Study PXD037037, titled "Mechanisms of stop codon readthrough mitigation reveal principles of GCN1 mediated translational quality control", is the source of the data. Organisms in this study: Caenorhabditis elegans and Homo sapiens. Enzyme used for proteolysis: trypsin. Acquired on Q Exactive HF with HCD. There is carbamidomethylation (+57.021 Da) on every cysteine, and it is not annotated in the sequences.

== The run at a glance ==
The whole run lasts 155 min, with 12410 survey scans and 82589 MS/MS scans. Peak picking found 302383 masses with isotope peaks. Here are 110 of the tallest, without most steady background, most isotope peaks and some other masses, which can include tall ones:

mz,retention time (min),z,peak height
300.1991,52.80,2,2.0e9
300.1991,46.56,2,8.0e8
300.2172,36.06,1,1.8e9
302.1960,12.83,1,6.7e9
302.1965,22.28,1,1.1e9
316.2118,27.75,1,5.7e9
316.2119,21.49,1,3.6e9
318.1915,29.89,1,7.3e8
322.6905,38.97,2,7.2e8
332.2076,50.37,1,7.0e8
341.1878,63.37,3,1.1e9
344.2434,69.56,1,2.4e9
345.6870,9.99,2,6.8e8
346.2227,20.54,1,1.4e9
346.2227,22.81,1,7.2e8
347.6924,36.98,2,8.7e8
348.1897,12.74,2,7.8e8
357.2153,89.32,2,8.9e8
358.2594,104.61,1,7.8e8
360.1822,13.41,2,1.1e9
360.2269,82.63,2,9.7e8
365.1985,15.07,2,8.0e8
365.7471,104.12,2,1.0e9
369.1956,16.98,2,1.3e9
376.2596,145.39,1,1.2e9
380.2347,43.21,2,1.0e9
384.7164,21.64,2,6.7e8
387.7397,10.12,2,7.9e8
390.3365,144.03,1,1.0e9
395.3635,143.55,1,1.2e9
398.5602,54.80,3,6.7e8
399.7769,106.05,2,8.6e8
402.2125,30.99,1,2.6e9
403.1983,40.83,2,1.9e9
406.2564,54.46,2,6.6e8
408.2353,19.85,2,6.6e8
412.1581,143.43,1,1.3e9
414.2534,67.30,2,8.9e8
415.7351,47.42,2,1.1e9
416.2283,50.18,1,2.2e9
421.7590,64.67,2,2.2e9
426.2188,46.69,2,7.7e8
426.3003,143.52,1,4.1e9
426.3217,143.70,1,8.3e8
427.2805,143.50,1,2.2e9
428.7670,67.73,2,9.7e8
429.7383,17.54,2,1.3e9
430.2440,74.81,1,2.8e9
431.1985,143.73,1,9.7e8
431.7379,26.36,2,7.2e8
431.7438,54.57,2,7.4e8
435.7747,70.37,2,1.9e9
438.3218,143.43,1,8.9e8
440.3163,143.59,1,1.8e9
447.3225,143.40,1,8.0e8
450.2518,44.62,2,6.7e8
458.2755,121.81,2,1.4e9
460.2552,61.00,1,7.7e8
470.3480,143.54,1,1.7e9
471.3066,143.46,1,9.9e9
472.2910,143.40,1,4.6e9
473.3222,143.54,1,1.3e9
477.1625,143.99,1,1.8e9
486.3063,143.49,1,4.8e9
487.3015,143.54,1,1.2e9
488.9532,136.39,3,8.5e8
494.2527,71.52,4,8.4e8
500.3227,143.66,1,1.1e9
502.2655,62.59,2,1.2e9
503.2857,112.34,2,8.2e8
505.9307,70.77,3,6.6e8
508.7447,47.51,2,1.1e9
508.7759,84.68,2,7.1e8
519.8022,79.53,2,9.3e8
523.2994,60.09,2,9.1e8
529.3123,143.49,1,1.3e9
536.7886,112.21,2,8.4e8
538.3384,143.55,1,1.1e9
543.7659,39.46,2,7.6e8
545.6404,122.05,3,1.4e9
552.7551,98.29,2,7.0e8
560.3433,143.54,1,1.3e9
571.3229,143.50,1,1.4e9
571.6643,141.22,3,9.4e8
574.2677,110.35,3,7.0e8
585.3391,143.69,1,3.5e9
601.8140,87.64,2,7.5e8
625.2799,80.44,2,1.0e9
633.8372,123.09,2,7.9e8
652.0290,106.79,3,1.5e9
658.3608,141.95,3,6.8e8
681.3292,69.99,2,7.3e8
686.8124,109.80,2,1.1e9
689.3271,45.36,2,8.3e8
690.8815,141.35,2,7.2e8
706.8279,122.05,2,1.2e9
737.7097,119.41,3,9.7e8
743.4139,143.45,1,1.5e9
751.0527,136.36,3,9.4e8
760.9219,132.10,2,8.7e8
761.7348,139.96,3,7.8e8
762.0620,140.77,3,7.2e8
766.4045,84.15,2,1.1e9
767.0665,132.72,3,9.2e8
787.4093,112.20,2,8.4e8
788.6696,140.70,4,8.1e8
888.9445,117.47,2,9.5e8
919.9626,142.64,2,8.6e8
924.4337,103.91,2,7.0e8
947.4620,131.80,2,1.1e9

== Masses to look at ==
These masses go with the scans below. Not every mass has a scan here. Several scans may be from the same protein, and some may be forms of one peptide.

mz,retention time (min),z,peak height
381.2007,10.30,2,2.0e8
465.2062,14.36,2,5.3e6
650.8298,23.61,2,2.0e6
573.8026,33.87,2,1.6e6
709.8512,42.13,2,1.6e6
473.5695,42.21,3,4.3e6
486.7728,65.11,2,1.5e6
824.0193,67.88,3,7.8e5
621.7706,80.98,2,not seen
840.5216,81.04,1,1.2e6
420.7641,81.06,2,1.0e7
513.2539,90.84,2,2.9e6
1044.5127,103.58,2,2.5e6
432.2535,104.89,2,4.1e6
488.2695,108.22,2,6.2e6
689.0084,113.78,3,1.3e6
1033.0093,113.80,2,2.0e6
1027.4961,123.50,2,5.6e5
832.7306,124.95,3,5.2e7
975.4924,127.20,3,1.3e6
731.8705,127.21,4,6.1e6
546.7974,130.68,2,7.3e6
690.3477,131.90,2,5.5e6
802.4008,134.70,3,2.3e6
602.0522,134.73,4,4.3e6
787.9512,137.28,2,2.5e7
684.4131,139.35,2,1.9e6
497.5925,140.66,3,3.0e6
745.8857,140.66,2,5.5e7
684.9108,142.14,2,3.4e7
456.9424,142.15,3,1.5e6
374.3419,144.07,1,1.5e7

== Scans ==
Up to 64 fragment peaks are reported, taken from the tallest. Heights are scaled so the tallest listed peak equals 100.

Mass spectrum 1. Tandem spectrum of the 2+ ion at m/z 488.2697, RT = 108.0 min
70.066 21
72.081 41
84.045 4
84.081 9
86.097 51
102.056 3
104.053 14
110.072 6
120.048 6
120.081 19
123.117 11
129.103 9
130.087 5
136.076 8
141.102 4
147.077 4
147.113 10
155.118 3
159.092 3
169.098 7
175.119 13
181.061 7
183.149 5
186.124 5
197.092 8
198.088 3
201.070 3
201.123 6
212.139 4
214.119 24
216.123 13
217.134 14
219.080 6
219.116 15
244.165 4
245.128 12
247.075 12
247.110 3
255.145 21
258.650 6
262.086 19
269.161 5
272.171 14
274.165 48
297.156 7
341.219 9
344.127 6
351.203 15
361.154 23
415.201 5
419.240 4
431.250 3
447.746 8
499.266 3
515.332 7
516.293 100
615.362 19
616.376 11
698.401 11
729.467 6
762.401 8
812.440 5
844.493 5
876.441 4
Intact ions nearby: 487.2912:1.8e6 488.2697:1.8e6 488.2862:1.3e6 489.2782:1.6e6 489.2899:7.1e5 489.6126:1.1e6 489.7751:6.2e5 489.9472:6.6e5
Peptide: MDLTLLNR (prob. 99%)
Labelled peaks:
* 86.10 = imm(L/I)
* 104.05 = imm(M)
* 175.12 = y1
* 247.08 = b2
* 616.38 = y5
* 515.33 = y4
* 219.08 = a2
* 729.47 = y6
* 844.49 = y7

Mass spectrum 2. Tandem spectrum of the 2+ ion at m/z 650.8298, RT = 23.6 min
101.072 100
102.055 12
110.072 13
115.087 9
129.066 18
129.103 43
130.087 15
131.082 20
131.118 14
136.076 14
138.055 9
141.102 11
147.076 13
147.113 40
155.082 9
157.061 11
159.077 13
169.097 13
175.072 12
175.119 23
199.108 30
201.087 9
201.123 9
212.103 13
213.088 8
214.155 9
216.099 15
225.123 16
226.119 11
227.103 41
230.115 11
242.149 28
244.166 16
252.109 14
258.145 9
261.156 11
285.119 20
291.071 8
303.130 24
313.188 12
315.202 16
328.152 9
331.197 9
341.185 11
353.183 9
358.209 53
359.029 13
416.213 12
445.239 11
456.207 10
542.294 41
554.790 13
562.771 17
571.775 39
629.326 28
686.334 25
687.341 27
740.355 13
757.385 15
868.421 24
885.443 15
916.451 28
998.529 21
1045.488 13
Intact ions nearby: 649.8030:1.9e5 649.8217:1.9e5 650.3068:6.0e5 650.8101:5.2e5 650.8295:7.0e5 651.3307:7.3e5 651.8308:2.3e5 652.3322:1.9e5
Peptide: SSQLQQSPSPNK (prob. 99%)
Labelled peaks:
* 101.07 = imm(Q)
* 358.21 = y3
* 129.10 = y1-H2O
* 542.29 = y5
* 147.11 = y1
* 629.33 = y6
* 868.42 = y8-NH3
* 303.13 = b3
* 998.53 = y9
* 285.12 = b3-H2O
* 757.39 = y7
* 885.44 = y8
* 130.09 = y1-NH3
* 740.36 = y7-NH3
* 147.08 = a2
* 554.79 = y10-H2O++
* 175.07 = b2
* 416.21 = b4
* 157.06 = b2-H2O
* 445.24 = y4
* 261.16 = y2
* 341.19 = y3-NH3

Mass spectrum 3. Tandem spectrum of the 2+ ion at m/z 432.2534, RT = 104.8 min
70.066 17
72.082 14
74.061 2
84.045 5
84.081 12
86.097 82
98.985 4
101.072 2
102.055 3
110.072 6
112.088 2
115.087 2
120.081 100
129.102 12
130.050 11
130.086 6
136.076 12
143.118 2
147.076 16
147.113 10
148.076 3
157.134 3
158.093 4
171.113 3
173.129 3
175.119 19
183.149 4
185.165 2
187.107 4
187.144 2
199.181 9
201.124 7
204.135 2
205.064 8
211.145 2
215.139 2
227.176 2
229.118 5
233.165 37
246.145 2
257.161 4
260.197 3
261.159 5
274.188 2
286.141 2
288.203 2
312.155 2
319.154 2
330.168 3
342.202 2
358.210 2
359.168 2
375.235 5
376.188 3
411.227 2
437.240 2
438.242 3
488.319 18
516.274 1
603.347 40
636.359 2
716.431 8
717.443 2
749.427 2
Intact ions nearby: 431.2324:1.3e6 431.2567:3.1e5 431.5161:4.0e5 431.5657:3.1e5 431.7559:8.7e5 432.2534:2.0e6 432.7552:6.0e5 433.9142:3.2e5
Peptide: FLDLTVR (prob. 99%)
Labelled peaks:
* 120.08 = imm(F)
* 86.10 = imm(L/I)
* 603.35 = y5
* 233.17 = a2
* 175.12 = y1
* 488.32 = y4
* 72.08 = imm(V)
* 716.43 = y6
* 201.12 = internal TV
* 375.24 = y3
* 229.12 = internal LD
* 261.16 = b2
* 158.09 = y1-NH3
* 257.16 = y2-NH3
* 376.19 = b3
* 330.17 = internal DLT
* 173.13 = internal TV-CO
* 274.19 = y2
* 358.21 = y3-NH3
* 312.16 = internal DLT-H2O
* 187.14 = internal LT-CO
* 215.14 = internal LT
* 112.09 = imm(R-NH3)
* 74.06 = imm(T)
* 342.20 = internal LDL

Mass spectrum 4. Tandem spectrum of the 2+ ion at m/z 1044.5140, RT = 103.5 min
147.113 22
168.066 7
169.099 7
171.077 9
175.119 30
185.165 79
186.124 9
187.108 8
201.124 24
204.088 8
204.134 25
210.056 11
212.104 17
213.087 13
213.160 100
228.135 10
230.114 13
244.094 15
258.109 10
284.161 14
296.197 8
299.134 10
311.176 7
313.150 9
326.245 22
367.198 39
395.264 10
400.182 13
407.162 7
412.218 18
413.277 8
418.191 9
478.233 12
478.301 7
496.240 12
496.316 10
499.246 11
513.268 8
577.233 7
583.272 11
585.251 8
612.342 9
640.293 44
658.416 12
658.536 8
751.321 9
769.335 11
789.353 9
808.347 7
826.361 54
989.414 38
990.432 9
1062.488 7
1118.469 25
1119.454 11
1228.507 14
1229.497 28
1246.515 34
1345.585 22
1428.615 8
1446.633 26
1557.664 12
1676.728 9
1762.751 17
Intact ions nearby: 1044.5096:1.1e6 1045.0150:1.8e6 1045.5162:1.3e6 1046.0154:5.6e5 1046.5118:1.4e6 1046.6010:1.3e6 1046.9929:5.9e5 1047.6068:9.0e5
Peptide: VILSTQTVQEYGEGSEYGK (prob. 99%)
Labelled peaks:
* 213.16 = b2
* 185.17 = a2
* 826.36 = y8
* 640.29 = y6
* 367.20 = y3
* 989.41 = y9
* 1246.52 = y11
* 1229.50 = y11-NH3
* 1446.63 = y13
* 204.13 = y2
* 1118.47 = y10
* 201.12 = internal LS
* 147.11 = y1
* 326.25 = b3
* 1345.59 = y12
* 1762.75 = y16
* 212.10 = internal TQ-H2O
* 244.09 = internal GEG
* 1228.51 = y11-H2O
* 230.11 = internal TQ
* 496.24 = y4
* 1557.66 = y14-NH3
* 478.23 = y4-H2O
* 769.34 = y7
* 583.27 = y5
* 496.32 = b5-H2O
* 228.14 = internal VQ
* 395.26 = b4-H2O
* 258.11 = internal QE
* 751.32 = y7-H2O
* 186.12 = y2-H2O
* 418.19 = internal STQT
* 187.11 = y2-NH3
* 413.28 = b4
* 1428.62 = y13-H2O
* 808.35 = y8-H2O

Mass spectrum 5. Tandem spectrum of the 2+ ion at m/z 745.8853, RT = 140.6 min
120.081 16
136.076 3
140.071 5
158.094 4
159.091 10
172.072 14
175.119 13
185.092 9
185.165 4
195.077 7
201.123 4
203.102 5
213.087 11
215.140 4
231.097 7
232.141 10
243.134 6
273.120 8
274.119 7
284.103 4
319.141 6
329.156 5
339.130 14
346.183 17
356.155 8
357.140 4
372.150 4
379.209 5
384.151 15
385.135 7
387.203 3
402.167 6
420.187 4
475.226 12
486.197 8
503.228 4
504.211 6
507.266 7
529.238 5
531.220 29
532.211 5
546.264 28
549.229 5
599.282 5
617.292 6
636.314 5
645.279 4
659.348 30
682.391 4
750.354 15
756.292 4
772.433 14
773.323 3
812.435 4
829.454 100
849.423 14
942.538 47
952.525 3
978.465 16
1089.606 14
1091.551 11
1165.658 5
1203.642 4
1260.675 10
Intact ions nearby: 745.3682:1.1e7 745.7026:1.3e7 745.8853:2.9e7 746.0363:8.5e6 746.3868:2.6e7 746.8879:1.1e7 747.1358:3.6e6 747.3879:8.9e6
Peptide: ETGNFLGLLAENGR (prob. 99%)
Labelled peaks:
* 829.45 = y8
* 942.54 = y9
* 659.35 = y6
* 531.22 = b5-H2O
* 546.26 = y5
* 346.18 = y3
* 120.08 = imm(F)
* 384.15 = b4-H2O
* 1089.61 = y10
* 772.43 = y7
* 172.07 = internal GN
* 175.12 = y1
* 475.23 = y4
* 213.09 = b2-H2O
* 1260.68 = y12
* 232.14 = y2
* 273.12 = internal TGN
* 385.14 = b4-NH3
* 231.10 = b2
* 319.14 = internal GNF
* 549.23 = b5
* 203.10 = a2
* 329.16 = y3-NH3
* 529.24 = y5-NH3
* 420.19 = internal TGNF
* 1203.64 = y11
* 372.15 = internal AENG
* 158.09 = y1-NH3
Likely also present: WNTENQLGTVIEVNEQFGR, charge 3, m/z 745.37; its peaks: y3 379.21, y4 507.27, y5 636.31, y6 750.35, b6 773.32, y7 849.42, y8 978.47, y9 1091.55

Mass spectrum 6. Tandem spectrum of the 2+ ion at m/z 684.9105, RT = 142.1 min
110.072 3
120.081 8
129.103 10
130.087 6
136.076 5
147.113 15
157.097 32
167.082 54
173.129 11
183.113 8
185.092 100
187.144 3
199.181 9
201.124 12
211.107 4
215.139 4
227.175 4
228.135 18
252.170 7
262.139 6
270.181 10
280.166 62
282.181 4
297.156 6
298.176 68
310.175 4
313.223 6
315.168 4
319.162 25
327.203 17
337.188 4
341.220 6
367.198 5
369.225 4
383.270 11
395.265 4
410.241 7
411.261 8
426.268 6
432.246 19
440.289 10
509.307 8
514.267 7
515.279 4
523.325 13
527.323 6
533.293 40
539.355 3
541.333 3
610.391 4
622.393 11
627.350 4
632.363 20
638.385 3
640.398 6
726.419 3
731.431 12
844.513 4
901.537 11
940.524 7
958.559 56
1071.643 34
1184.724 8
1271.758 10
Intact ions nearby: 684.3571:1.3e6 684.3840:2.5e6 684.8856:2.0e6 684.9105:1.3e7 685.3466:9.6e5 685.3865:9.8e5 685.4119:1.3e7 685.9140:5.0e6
Peptide: PSILGGLVVTIGDK (prob. 99%)
Labelled peaks:
* 185.09 = b2
* 298.18 = b3
* 280.17 = b3-H2O
* 958.56 = y10
* 167.08 = b2-H2O
* 533.29 = y5
* 1071.64 = y11
* 157.10 = a2
* 319.16 = y3
* 632.36 = y6
* 432.25 = y4
* 228.14 = internal LGG
* 327.20 = internal GGLV
* 147.11 = y1
* 201.12 = internal SI
* 731.43 = y7
* 901.54 = y9
* 173.13 = internal SI-CO
* 1271.76 = y13
* 129.10 = y1-H2O
* 270.18 = a3
* 199.18 = internal IL-CO
* 411.26 = b4
* 183.11 = internal SI-H2O
* 1184.72 = y12
* 130.09 = y1-NH3
* 262.14 = y2
* 527.32 = y11-H2O++
* 341.22 = internal ILGG
* 844.51 = y8
* 227.18 = internal IL
* 610.39 = a7
* 215.14 = internal TI
* 515.28 = y5-H2O
* 638.39 = b7
* 187.14 = internal TI-CO

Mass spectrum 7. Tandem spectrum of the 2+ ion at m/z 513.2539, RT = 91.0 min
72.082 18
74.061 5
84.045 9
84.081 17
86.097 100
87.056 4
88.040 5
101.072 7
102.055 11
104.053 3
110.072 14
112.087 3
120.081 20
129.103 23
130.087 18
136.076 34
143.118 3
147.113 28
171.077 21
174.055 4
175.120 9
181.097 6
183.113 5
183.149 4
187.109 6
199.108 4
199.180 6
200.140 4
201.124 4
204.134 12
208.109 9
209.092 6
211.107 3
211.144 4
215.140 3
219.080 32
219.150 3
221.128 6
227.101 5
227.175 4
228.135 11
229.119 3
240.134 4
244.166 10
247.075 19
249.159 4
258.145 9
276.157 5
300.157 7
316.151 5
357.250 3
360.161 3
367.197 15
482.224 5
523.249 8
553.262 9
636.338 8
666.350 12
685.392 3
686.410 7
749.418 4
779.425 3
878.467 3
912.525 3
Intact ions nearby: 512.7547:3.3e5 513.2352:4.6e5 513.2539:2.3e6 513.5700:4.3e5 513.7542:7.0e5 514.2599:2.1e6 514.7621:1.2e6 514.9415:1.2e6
Peptide: DMILADYGK (prob. 99%)
Labelled peaks:
* 86.10 = imm(L/I)
* 136.08 = imm(Y)
* 219.08 = a2
* 147.11 = y1
* 129.10 = y1-H2O
* 247.08 = b2
* 130.09 = y1-NH3
* 84.08 = imm(K-NH3)
* 367.20 = y3
* 666.35 = y6
* 204.13 = y2
* 553.26 = y5
* 300.16 = internal LAD
* 187.11 = y2-NH3
* 199.18 = internal IL-CO
* 482.22 = y4
* 88.04 = a1
* 227.18 = internal IL
* 779.43 = y7
* 104.05 = imm(M)
* 360.16 = b3

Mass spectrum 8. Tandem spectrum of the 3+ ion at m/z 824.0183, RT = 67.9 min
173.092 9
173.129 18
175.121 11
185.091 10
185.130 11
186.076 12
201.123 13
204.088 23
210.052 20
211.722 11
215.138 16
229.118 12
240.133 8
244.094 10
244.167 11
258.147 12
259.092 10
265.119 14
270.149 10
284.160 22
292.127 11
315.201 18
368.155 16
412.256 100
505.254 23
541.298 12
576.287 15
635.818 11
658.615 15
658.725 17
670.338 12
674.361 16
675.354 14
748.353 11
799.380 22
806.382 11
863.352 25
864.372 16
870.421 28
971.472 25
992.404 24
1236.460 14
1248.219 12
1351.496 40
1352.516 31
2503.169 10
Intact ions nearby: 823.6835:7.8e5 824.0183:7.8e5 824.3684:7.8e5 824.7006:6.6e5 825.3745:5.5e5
Peptide: RGYQAGDDEEDDFTAEEEPPAK picked at isotope +1 (prob. 99%)
Labelled peaks:
* 412.26 = y4
* 1351.50 = b12
* 870.42 = y8
* 971.47 = y9
* 863.35 = b8
* 992.40 = b9
* 505.25 = b4
* 799.38 = y7
* 315.20 = y3
* 576.29 = b5
* 1236.46 = b11
* 201.12 = y2-NH3
* 541.30 = y5
* 670.34 = y6
* 292.13 = internal YQ
* 259.09 = internal EE
* 244.09 = internal AGD
* 173.09 = internal TA

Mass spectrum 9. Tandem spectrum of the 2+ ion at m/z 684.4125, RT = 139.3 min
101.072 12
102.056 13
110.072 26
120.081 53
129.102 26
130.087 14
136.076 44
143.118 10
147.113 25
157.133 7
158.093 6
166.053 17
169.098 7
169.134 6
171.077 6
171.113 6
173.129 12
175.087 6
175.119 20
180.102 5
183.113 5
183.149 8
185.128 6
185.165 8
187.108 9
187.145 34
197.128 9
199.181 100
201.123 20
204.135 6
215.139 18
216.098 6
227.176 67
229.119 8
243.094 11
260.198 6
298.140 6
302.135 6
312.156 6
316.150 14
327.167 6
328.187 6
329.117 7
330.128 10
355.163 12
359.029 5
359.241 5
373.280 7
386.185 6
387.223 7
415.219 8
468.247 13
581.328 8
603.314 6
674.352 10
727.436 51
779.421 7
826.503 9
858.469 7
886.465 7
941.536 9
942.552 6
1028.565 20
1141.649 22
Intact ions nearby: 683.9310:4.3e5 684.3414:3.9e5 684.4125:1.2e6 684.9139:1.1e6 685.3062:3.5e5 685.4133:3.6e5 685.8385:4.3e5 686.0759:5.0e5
Peptide: IIISDVPAGELLK (prob. 99%)
Labelled peaks:
* 199.18 = a2
* 227.18 = b2
* 727.44 = y7
* 129.10 = y1-H2O
* 147.11 = y1
* 1141.65 = y11
* 1028.57 = y10
* 316.15 = internal ISD
* 130.09 = y1-NH3
* 468.25 = internal PAGEL
* 102.06 = imm(E)
* 355.16 = internal PAGE
* 826.50 = y8
* 941.54 = y9
* 415.22 = internal ISDV
* 581.33 = internal PAGELL
* 373.28 = y3
* 260.20 = y2
* 312.16 = internal DVP
* 298.14 = internal ISD-H2O
* 302.14 = internal SDV
Likely also present: TLVDM(+15.99)RYPSLAIAEDIAR, charge 3, m/z 684.03; its peaks: y1 175.12, b2 215.14, y3 359.24, y5 603.31, y6 674.35, y8 858.47

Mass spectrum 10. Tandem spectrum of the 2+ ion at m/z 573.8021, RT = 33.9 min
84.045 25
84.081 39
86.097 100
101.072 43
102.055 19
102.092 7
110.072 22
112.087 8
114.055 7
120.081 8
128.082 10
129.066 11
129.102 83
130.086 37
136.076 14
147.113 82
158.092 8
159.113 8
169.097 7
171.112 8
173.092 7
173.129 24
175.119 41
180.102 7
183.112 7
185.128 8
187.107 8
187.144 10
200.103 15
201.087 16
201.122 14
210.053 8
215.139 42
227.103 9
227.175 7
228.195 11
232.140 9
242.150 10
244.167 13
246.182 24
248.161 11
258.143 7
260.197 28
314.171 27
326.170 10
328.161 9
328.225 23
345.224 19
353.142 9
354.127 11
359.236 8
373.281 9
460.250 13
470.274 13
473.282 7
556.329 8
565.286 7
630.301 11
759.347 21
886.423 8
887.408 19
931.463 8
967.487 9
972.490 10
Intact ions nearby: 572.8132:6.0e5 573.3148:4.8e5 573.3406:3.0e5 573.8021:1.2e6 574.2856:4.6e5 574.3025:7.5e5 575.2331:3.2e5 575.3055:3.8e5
Peptide: RAEICEQLK (prob. 98%)
Labelled peaks:
* 86.10 = imm(L/I)
* 129.10 = y1-H2O
* 147.11 = y1
* 101.07 = imm(Q)
* 84.08 = imm(K-NH3)
* 130.09 = y1-NH3
* 260.20 = y2
* 314.17 = internal AEI
* 84.05 = imm(E-H2O)
* 759.35 = b6
* 887.41 = b7
* 102.06 = imm(E)
* 470.27 = b4
* 630.30 = b5
* 972.49 = y8-H2O
* 112.09 = imm(R-NH3)
* 565.29 = prec-NH3++

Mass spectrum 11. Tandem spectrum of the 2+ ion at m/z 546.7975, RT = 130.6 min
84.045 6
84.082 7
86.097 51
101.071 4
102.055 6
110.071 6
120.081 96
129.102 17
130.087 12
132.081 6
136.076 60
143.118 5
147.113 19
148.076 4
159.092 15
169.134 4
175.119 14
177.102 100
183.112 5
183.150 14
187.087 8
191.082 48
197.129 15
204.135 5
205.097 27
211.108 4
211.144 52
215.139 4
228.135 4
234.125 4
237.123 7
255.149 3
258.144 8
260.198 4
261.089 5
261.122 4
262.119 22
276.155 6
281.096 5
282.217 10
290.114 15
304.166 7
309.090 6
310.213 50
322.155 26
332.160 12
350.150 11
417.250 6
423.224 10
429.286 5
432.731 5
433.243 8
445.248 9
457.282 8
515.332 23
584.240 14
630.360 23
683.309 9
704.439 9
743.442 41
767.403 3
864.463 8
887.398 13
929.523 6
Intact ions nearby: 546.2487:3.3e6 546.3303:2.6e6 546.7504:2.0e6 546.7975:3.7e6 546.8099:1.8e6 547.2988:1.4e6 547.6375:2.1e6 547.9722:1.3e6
Peptide: YWLDVQLR (prob. 99%)
Labelled peaks:
* 136.08 = imm(Y)
* 86.10 = imm(L/I)
* 743.44 = y6
* 322.16 = a2
* 515.33 = y4
* 630.36 = y5
* 159.09 = imm(W)
* 175.12 = y1
* 350.15 = b2
* 84.05 = imm(Q-NH3)
* 929.52 = y7
* 101.07 = imm(Q)

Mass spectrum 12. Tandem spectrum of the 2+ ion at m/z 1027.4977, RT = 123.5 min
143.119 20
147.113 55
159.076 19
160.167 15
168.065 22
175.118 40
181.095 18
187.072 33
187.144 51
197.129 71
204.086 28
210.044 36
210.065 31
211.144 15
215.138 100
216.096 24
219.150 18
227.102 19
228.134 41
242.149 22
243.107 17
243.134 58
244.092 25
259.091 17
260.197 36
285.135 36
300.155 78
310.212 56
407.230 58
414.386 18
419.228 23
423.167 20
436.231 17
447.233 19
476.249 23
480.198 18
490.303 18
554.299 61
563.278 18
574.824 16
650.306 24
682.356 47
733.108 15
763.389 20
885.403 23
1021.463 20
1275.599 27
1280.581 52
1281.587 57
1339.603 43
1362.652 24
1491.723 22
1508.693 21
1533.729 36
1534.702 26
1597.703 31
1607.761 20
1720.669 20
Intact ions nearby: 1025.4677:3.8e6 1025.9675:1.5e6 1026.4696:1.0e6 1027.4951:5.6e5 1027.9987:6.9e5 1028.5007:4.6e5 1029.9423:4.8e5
Peptide: GELFVQ(+0.98)VTSAEELSSSNQK (prob. 95%)
Labelled peaks:
* 300.16 = b3
* 1281.59 = y12 iso1
* 147.11 = y1
* 1280.58 = y12
* 187.07 = b2
* 1362.65 = y13-NH3
* 650.31 = y6
* 476.25 = y4
* 1491.72 = b14
* 1508.69 = y14
* 763.39 = y7
* 1021.46 = y9
* 1607.76 = y15
* 159.08 = a2
* 563.28 = y5

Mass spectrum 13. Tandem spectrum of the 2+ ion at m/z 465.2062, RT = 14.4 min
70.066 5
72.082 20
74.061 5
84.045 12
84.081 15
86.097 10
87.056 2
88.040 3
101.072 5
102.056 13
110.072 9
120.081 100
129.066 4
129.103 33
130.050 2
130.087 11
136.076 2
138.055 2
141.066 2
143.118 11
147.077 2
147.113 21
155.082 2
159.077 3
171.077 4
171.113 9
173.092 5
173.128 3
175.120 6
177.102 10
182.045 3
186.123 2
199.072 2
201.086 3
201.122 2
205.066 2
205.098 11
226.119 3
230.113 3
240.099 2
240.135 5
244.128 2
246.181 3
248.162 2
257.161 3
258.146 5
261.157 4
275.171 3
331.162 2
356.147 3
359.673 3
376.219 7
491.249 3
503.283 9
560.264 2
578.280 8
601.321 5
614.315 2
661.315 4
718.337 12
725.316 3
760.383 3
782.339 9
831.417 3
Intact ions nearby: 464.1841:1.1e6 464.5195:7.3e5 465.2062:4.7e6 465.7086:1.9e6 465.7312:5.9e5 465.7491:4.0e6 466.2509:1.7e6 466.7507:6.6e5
Peptide: FGM(+15.99)SDTQK (prob. 99%)
Labelled peaks:
* 120.08 = imm(F)
* 129.10 = y1-H2O
* 147.11 = y1
* 84.08 = imm(K-NH3)
* 718.34 = y7-CH4SO
* 84.05 = imm(Q-NH3)
* 205.10 = b2
* 130.09 = y1-NH3
* 177.10 = a2
* 782.34 = y7
* 578.28 = y5
* 376.22 = y3
* 258.15 = y2-NH3
* 101.07 = imm(Q)
* 74.06 = imm(T)
* 661.32 = y6-CH4SO
* 230.11 = internal TQ
* 275.17 = y2
* 88.04 = imm(D)
* 725.32 = y6
* 491.25 = y4
* 257.16 = y2-H2O
* 205.07 = internal GM(+15.99)
* 560.26 = y5-H2O

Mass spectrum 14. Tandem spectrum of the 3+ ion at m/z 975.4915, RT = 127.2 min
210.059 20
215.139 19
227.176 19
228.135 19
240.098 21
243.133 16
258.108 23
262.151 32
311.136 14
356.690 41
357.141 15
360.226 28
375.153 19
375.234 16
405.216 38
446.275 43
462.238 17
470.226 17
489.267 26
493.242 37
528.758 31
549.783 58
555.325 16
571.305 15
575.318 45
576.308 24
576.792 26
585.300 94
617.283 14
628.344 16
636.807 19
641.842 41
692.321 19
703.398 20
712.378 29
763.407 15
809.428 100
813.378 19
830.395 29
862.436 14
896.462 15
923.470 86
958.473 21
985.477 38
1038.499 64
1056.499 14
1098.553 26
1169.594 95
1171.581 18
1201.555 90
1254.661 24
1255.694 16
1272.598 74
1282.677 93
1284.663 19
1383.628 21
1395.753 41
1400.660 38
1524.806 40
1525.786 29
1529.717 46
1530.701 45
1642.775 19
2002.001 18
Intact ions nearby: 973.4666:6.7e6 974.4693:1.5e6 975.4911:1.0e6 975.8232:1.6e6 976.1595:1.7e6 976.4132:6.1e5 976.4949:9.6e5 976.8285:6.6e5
Peptide: LNQSQREELALIEQAYDNPHEALSR (prob. 99%)
Labelled peaks:
* 809.43 = y7
* 1169.59 = b10
* 585.30 = b10++
* 1282.68 = b11
* 1201.56 = y10
* 923.47 = y8
* 1272.60 = y11
* 1038.50 = y9
* 549.78 = b9++
* 1529.72 = y13
* 575.32 = y5
* 446.28 = y4
* 641.84 = b11++
* 356.69 = y6++
* 1395.75 = b12
* 1524.81 = b13
* 1400.66 = y12
* 405.22 = y7++
* 985.48 = b8
* 493.24 = b8++
* 262.15 = y2
* 712.38 = y6
* 1098.55 = b9
* 576.79 = b10-NH3++
* 258.11 = internal EQ
* 240.10 = internal EQ-H2O
* 1383.63 = y12-NH3
* 215.14 = internal EL-CO
* 636.81 = y11++
* 813.38 = y14-NH3++
* 1642.78 = y14
* 227.18 = internal LI
* 692.32 = y12-NH3++
* 228.14 = b2
* 2002.00 = b17
* 462.24 = y8++
* 375.23 = y3
* 243.13 = internal EL

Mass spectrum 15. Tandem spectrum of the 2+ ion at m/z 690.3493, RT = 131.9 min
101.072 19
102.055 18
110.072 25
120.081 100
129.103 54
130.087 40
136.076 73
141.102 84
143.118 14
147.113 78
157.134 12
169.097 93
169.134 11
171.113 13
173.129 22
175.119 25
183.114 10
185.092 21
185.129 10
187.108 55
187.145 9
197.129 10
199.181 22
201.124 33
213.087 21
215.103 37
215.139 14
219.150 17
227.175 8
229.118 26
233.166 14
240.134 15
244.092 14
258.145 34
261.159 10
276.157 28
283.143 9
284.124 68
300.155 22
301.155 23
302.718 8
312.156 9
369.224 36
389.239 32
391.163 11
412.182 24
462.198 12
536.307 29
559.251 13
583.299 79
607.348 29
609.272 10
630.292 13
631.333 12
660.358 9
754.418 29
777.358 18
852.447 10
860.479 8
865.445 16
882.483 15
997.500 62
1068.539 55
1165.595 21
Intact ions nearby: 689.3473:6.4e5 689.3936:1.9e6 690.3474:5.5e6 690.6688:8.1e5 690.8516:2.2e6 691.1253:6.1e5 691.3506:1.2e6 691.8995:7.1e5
Peptide: VDPADQFAFLEK (prob. 99%)
Labelled peaks:
* 120.08 = imm(F)
* 169.10 = internal PA
* 141.10 = internal PA-CO
* 583.30 = y10++
* 147.11 = y1
* 284.12 = internal DPA
* 997.50 = y8
* 187.11 = a2
* 1068.54 = y9
* 129.10 = y1-H2O
* 130.09 = y1-NH3
* 215.10 = b2
* 258.15 = y2-H2O
* 389.24 = y3
* 536.31 = y4
* 607.35 = y5
* 754.42 = y6
* 276.16 = y2
* 412.18 = internal PADQ
* 1165.60 = y10
* 213.09 = internal DP
* 185.09 = internal DP-CO
* 101.07 = imm(Q)
* 102.06 = imm(E)
* 865.45 = y7-NH3
* 882.48 = y7
* 244.09 = internal DQ
* 233.17 = internal FL-CO
* 559.25 = internal PADQF
* 630.29 = internal PADQFA
* 462.20 = internal ADQF
* 391.16 = internal DQF
* 261.16 = internal FL
* 312.16 = b3

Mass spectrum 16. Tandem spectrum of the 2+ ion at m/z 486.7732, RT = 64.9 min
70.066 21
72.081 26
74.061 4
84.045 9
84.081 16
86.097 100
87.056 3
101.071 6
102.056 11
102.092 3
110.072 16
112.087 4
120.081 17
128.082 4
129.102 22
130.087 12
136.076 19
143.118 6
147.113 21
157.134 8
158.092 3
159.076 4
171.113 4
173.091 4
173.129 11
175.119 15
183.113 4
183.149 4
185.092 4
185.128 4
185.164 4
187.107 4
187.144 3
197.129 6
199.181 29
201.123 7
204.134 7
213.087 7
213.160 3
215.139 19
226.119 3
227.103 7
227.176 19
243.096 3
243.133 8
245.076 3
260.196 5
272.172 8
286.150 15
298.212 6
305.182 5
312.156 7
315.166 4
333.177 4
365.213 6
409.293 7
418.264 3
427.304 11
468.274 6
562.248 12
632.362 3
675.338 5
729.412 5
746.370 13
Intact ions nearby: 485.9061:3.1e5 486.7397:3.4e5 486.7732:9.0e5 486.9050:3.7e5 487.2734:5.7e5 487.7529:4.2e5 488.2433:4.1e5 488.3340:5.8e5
Peptide: LLAIGGDEGK (prob. 99%)
Labelled peaks:
* 86.10 = imm(L/I)
* 199.18 = a2
* 129.10 = y1-H2O
* 147.11 = y1
* 227.18 = b2
* 84.08 = imm(K-NH3)
* 746.37 = y8
* 562.25 = y6
* 130.09 = y1-NH3
* 102.06 = imm(E)
* 84.05 = imm(E-H2O)
* 204.13 = y2
* 298.21 = b3
* 675.34 = y7
* 333.18 = y3
* 315.17 = y3-H2O
* 187.11 = y2-NH3

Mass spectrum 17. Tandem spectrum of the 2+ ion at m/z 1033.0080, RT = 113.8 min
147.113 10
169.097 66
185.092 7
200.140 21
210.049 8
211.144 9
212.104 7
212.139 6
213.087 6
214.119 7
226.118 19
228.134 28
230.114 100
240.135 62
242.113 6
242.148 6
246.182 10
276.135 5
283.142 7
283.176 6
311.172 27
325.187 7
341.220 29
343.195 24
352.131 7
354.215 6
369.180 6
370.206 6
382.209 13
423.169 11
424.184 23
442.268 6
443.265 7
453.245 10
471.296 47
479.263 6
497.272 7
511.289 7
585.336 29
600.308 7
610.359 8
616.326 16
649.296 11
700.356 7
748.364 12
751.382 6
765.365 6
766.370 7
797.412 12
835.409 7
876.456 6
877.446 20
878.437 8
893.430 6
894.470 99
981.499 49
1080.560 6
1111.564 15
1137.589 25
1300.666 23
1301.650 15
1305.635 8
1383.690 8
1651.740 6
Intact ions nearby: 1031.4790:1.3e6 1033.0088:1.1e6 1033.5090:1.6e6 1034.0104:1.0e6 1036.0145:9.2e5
Peptide: TQIAGFM(+15.99)YGVSPPDNPQVK (prob. 99%)
Labelled peaks:
* 230.11 = b2
* 894.47 = y8
* 981.50 = y9
* 471.30 = y4
* 585.34 = y5
* 228.13 = internal QV
* 1137.59 = y11
* 343.20 = b3
* 1300.67 = y12
* 424.18 = internal PPDN
* 200.14 = internal QV-CO
* 877.45 = y8-NH3
* 226.12 = internal PQ
* 1301.65 = b13-CH4SO
* 797.41 = y7
* 423.17 = internal AGFM(+15.99)
* 649.30 = internal PPDNPQ
* 453.25 = b5-H2O
* 246.18 = y2
* 147.11 = y1
* 1383.69 = y13-CH4SO
* 600.31 = b6-H2O
* 352.13 = internal GFM(+15.99)
* 325.19 = b3-H2O
* 185.09 = internal SP
* 212.10 = b2-H2O
* 700.36 = y6
* 1080.56 = y10
* 213.09 = b2-NH3
* 370.21 = internal QIAG
* 242.15 = internal QI
* 765.37 = b7
* 876.46 = y8-H2O
* 276.14 = internal AGF

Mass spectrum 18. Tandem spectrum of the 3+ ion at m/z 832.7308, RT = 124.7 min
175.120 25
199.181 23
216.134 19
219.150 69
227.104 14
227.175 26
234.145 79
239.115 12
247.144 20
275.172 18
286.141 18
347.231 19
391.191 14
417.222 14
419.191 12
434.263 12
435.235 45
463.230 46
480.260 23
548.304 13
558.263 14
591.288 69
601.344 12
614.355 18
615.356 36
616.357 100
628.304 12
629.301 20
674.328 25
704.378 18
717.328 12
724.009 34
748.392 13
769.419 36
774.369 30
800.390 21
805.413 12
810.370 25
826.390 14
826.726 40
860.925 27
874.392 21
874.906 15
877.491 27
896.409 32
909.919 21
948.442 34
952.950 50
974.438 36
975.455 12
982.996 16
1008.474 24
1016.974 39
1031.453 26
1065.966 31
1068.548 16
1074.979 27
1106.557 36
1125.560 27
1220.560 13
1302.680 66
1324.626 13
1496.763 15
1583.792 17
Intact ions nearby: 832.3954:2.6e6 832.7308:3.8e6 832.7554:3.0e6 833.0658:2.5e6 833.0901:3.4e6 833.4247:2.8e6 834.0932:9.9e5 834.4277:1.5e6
Peptide: no confident match

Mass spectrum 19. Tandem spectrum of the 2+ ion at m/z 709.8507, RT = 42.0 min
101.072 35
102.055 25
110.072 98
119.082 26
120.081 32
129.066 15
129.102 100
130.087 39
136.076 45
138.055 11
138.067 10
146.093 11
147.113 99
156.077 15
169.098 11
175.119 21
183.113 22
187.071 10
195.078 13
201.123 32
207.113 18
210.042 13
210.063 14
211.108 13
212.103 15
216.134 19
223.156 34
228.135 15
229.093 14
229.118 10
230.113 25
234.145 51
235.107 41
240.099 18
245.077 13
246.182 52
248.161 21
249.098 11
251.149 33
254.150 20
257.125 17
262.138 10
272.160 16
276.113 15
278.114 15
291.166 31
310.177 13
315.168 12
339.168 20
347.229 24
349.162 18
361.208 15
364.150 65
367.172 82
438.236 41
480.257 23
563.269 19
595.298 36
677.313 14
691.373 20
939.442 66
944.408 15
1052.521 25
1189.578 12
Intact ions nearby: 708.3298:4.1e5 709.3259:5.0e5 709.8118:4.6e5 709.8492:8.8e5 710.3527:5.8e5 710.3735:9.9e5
Peptide: TQHIYVNSDDVK (prob. 99%)
Labelled peaks:
* 129.10 = y1-H2O
* 147.11 = y1
* 110.07 = imm(H)
* 367.17 = b3
* 939.44 = y8
* 246.18 = y2
* 136.08 = imm(Y)
* 130.09 = y1-NH3
* 595.30 = y10++
* 101.07 = imm(Q)
* 230.11 = b2
* 1052.52 = y9
* 480.26 = b4
* 563.27 = y5
* 349.16 = b3-H2O
* 212.10 = b2-H2O
* 361.21 = y3
* 677.31 = y6
* 1189.58 = y10

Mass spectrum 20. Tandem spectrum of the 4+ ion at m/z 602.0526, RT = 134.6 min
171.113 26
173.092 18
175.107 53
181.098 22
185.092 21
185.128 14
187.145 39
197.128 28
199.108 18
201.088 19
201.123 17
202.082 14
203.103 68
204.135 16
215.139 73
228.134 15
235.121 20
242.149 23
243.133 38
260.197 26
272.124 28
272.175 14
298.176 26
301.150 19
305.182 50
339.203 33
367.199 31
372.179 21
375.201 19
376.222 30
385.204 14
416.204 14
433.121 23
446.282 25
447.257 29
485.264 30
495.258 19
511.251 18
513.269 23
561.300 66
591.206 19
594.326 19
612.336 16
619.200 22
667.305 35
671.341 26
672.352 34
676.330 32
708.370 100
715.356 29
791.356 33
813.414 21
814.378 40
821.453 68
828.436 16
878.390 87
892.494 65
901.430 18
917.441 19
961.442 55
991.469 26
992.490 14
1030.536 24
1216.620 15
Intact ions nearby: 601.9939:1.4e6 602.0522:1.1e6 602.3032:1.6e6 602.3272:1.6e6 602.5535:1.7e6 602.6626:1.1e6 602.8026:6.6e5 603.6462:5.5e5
Peptide: TTITEPHHIWPTLSDDDWIK (prob. 99%)
Labelled peaks:
* 878.39 = y7
* 203.10 = b2
* 561.30 = y4
* 175.11 = a2
* 791.36 = y6
* 676.33 = y5
* 485.26 = internal PHHI
* 671.34 = internal PHHIW
* 260.20 = y2
* 991.47 = y8
* 298.18 = b3-H2O
* 446.28 = y3
* 1030.54 = b9
* 433.12 = internal SDDD
* 185.09 = b2-H2O
* 813.41 = y13++
* 372.18 = internal PHH
* 917.44 = b8
* 1216.62 = b10

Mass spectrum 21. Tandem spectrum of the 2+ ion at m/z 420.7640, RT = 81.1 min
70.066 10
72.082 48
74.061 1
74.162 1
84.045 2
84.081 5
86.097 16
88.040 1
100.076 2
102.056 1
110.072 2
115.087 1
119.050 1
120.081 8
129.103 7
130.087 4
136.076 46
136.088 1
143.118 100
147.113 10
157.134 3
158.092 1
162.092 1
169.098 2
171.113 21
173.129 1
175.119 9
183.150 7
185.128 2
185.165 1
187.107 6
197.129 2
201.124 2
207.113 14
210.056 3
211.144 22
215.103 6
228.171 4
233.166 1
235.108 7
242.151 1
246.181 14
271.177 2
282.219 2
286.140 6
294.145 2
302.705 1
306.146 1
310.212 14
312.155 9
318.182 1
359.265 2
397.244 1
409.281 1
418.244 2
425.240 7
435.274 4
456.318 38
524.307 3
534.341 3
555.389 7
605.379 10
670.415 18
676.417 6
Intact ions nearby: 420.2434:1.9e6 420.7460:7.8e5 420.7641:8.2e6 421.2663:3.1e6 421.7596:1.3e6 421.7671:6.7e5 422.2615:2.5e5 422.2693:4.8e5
Peptide: AVDVPLVK (prob. 99%)
Labelled peaks:
* 143.12 = a2
* 72.08 = imm(V)
* 456.32 = y4
* 211.14 = internal PL
* 171.11 = b2
* 670.42 = y6
* 86.10 = imm(L/I)
* 246.18 = y2
* 310.21 = internal VPL
* 70.07 = imm(P)
* 147.11 = y1
* 312.16 = internal DVP
* 129.10 = y1-H2O
* 555.39 = y5
* 183.15 = internal PL-CO
* 425.24 = internal DVPL
* 215.10 = internal VD
* 286.14 = b3
* 187.11 = internal VD-CO
* 84.08 = imm(K-NH3)
* 130.09 = y1-NH3
* 228.17 = y2-H2O
* 359.27 = y3
* 197.13 = internal VP
* 88.04 = imm(D)
* 409.28 = internal VPLV
Likely also present: YAAVFIR, charge 2, m/z 420.24; its peaks: y1 175.12, b2 235.11, b3 306.15, y3 435.27, y4 534.34, y5 605.38, y6 676.42

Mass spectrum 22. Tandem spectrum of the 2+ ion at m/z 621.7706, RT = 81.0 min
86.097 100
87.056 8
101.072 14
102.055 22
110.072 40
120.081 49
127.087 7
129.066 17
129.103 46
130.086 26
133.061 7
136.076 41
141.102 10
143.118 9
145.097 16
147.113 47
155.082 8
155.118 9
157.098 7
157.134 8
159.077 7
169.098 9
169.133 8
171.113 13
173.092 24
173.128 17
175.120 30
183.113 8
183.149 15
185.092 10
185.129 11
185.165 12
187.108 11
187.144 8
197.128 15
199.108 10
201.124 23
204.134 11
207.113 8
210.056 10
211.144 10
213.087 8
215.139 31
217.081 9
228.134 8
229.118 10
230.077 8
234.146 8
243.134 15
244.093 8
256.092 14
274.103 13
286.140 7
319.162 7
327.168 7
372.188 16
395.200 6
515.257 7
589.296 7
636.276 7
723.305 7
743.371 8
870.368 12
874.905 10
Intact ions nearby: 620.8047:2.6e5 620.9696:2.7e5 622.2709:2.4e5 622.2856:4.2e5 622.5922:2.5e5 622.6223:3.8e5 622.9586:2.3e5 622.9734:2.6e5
Peptide: GDTVFSMADDGK (prob. 99%)
Labelled peaks:
* 120.08 = imm(F)
* 147.11 = y1
* 129.10 = y1-H2O
* 130.09 = y1-NH3
* 256.09 = b3-H2O
* 274.10 = b3
* 870.37 = y8
* 187.11 = y2-NH3
* 204.13 = y2
* 319.16 = y3
* 723.31 = y7

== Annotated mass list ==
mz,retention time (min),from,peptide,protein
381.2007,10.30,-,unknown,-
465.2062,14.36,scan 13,FGM(+15.99)SDTQK,prp-8
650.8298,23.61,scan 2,SSQLQQSPSPNK,B0464.6
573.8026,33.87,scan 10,RAEICEQLK,cmtr-1
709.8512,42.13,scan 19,TQHIYVNSDDVK,prp-8
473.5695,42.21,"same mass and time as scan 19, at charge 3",TQHIYVNSDDVK,prp-8
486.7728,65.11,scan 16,LLAIGGDEGK,U3 small nucleolar RNA-associated protein 15 homolog (Q9N477)
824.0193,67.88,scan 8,RGYQAGDDEEDDFTAEEEPPAK picked at isotope +1,cmtr-1
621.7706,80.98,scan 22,GDTVFSMADDGK,U3 small nucleolar RNA-associated protein 15 homolog (Q9N477)
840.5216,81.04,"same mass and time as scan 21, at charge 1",AVDVPLVK,prp-8
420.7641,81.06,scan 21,AVDVPLVK,prp-8
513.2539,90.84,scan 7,DMILADYGK,prp-8
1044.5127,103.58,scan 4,VILSTQTVQEYGEGSEYGK,gtf-2f1
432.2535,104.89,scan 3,FLDLTVR,Metallophos domain-containing protein (Q23640)
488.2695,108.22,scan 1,MDLTLLNR,prp-8
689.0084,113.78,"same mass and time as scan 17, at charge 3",TQIAGFM(+15.99)YGVSPPDNPQVK,prp-8
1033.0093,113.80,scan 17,TQIAGFM(+15.99)YGVSPPDNPQVK,prp-8
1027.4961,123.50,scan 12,GELFVQ(+0.98)VTSAEELSSSNQK,atp-3
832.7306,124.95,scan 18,unknown,-
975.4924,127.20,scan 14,LNQSQREELALIEQAYDNPHEALSR,prp-8
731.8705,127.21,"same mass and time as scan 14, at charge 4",LNQSQREELALIEQAYDNPHEALSR,prp-8
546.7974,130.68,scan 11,YWLDVQLR,prp-8
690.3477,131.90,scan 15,VDPADQFAFLEK,Metallophos domain-containing protein (Q23640)
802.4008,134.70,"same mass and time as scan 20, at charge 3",TTITEPHHIWPTLSDDDWIK,prp-8
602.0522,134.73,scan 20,TTITEPHHIWPTLSDDDWIK,prp-8
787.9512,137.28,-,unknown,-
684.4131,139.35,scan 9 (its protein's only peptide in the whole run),IIISDVPAGELLK,nop-1 (rests on one peptide)
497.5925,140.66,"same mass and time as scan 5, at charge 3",ETGNFLGLLAENGR,atp-3
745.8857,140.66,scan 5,ETGNFLGLLAENGR,atp-3
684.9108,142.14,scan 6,PSILGGLVVTIGDK,atp-3
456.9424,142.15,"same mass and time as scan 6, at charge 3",PSILGGLVVTIGDK,atp-3
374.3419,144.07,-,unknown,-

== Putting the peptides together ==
- Scans 1, 7, 11, 13, 14, 17, 19, 20 and 21: 9 peptides of Pre-mRNA-splicing factor 8 homolog (prp-8, P34369). These scans cover residues 41-48, 413-420, 848-872, 980-987, 1653-1660, 1952-1971, 1978-1986, 2080-2091 and 2115-2133 of its 2329 residues.
- Scans 3 and 15: 2 peptides of Metallophos domain-containing protein (CELE_ZK856.5, Q23640). These scans cover residues 204-215 and 263-269 of its 459 residues.
- Scans 5, 6 and 12: 3 peptides of Oligomycin sensitivity conferral protein (atp-3, Q7JNG1). These scans cover residues 119-132, 152-170 and 194-207 of its 228 residues.
- Scans 8 and 10: 2 peptides of Cap-specific mRNA (nucleoside-2'-O-)-methyltransferase 1 (cmtr-1, Q9NAA5). These scans cover residues 63-84 and 167-175 of its 918 residues.
- Scans 16 and 22: 2 peptides of U3 small nucleolar RNA-associated protein 15 homolog (CELE_Y23H5B.5, Q9N477). These scans cover residues 96-105 and 141-152 of its 561 residues.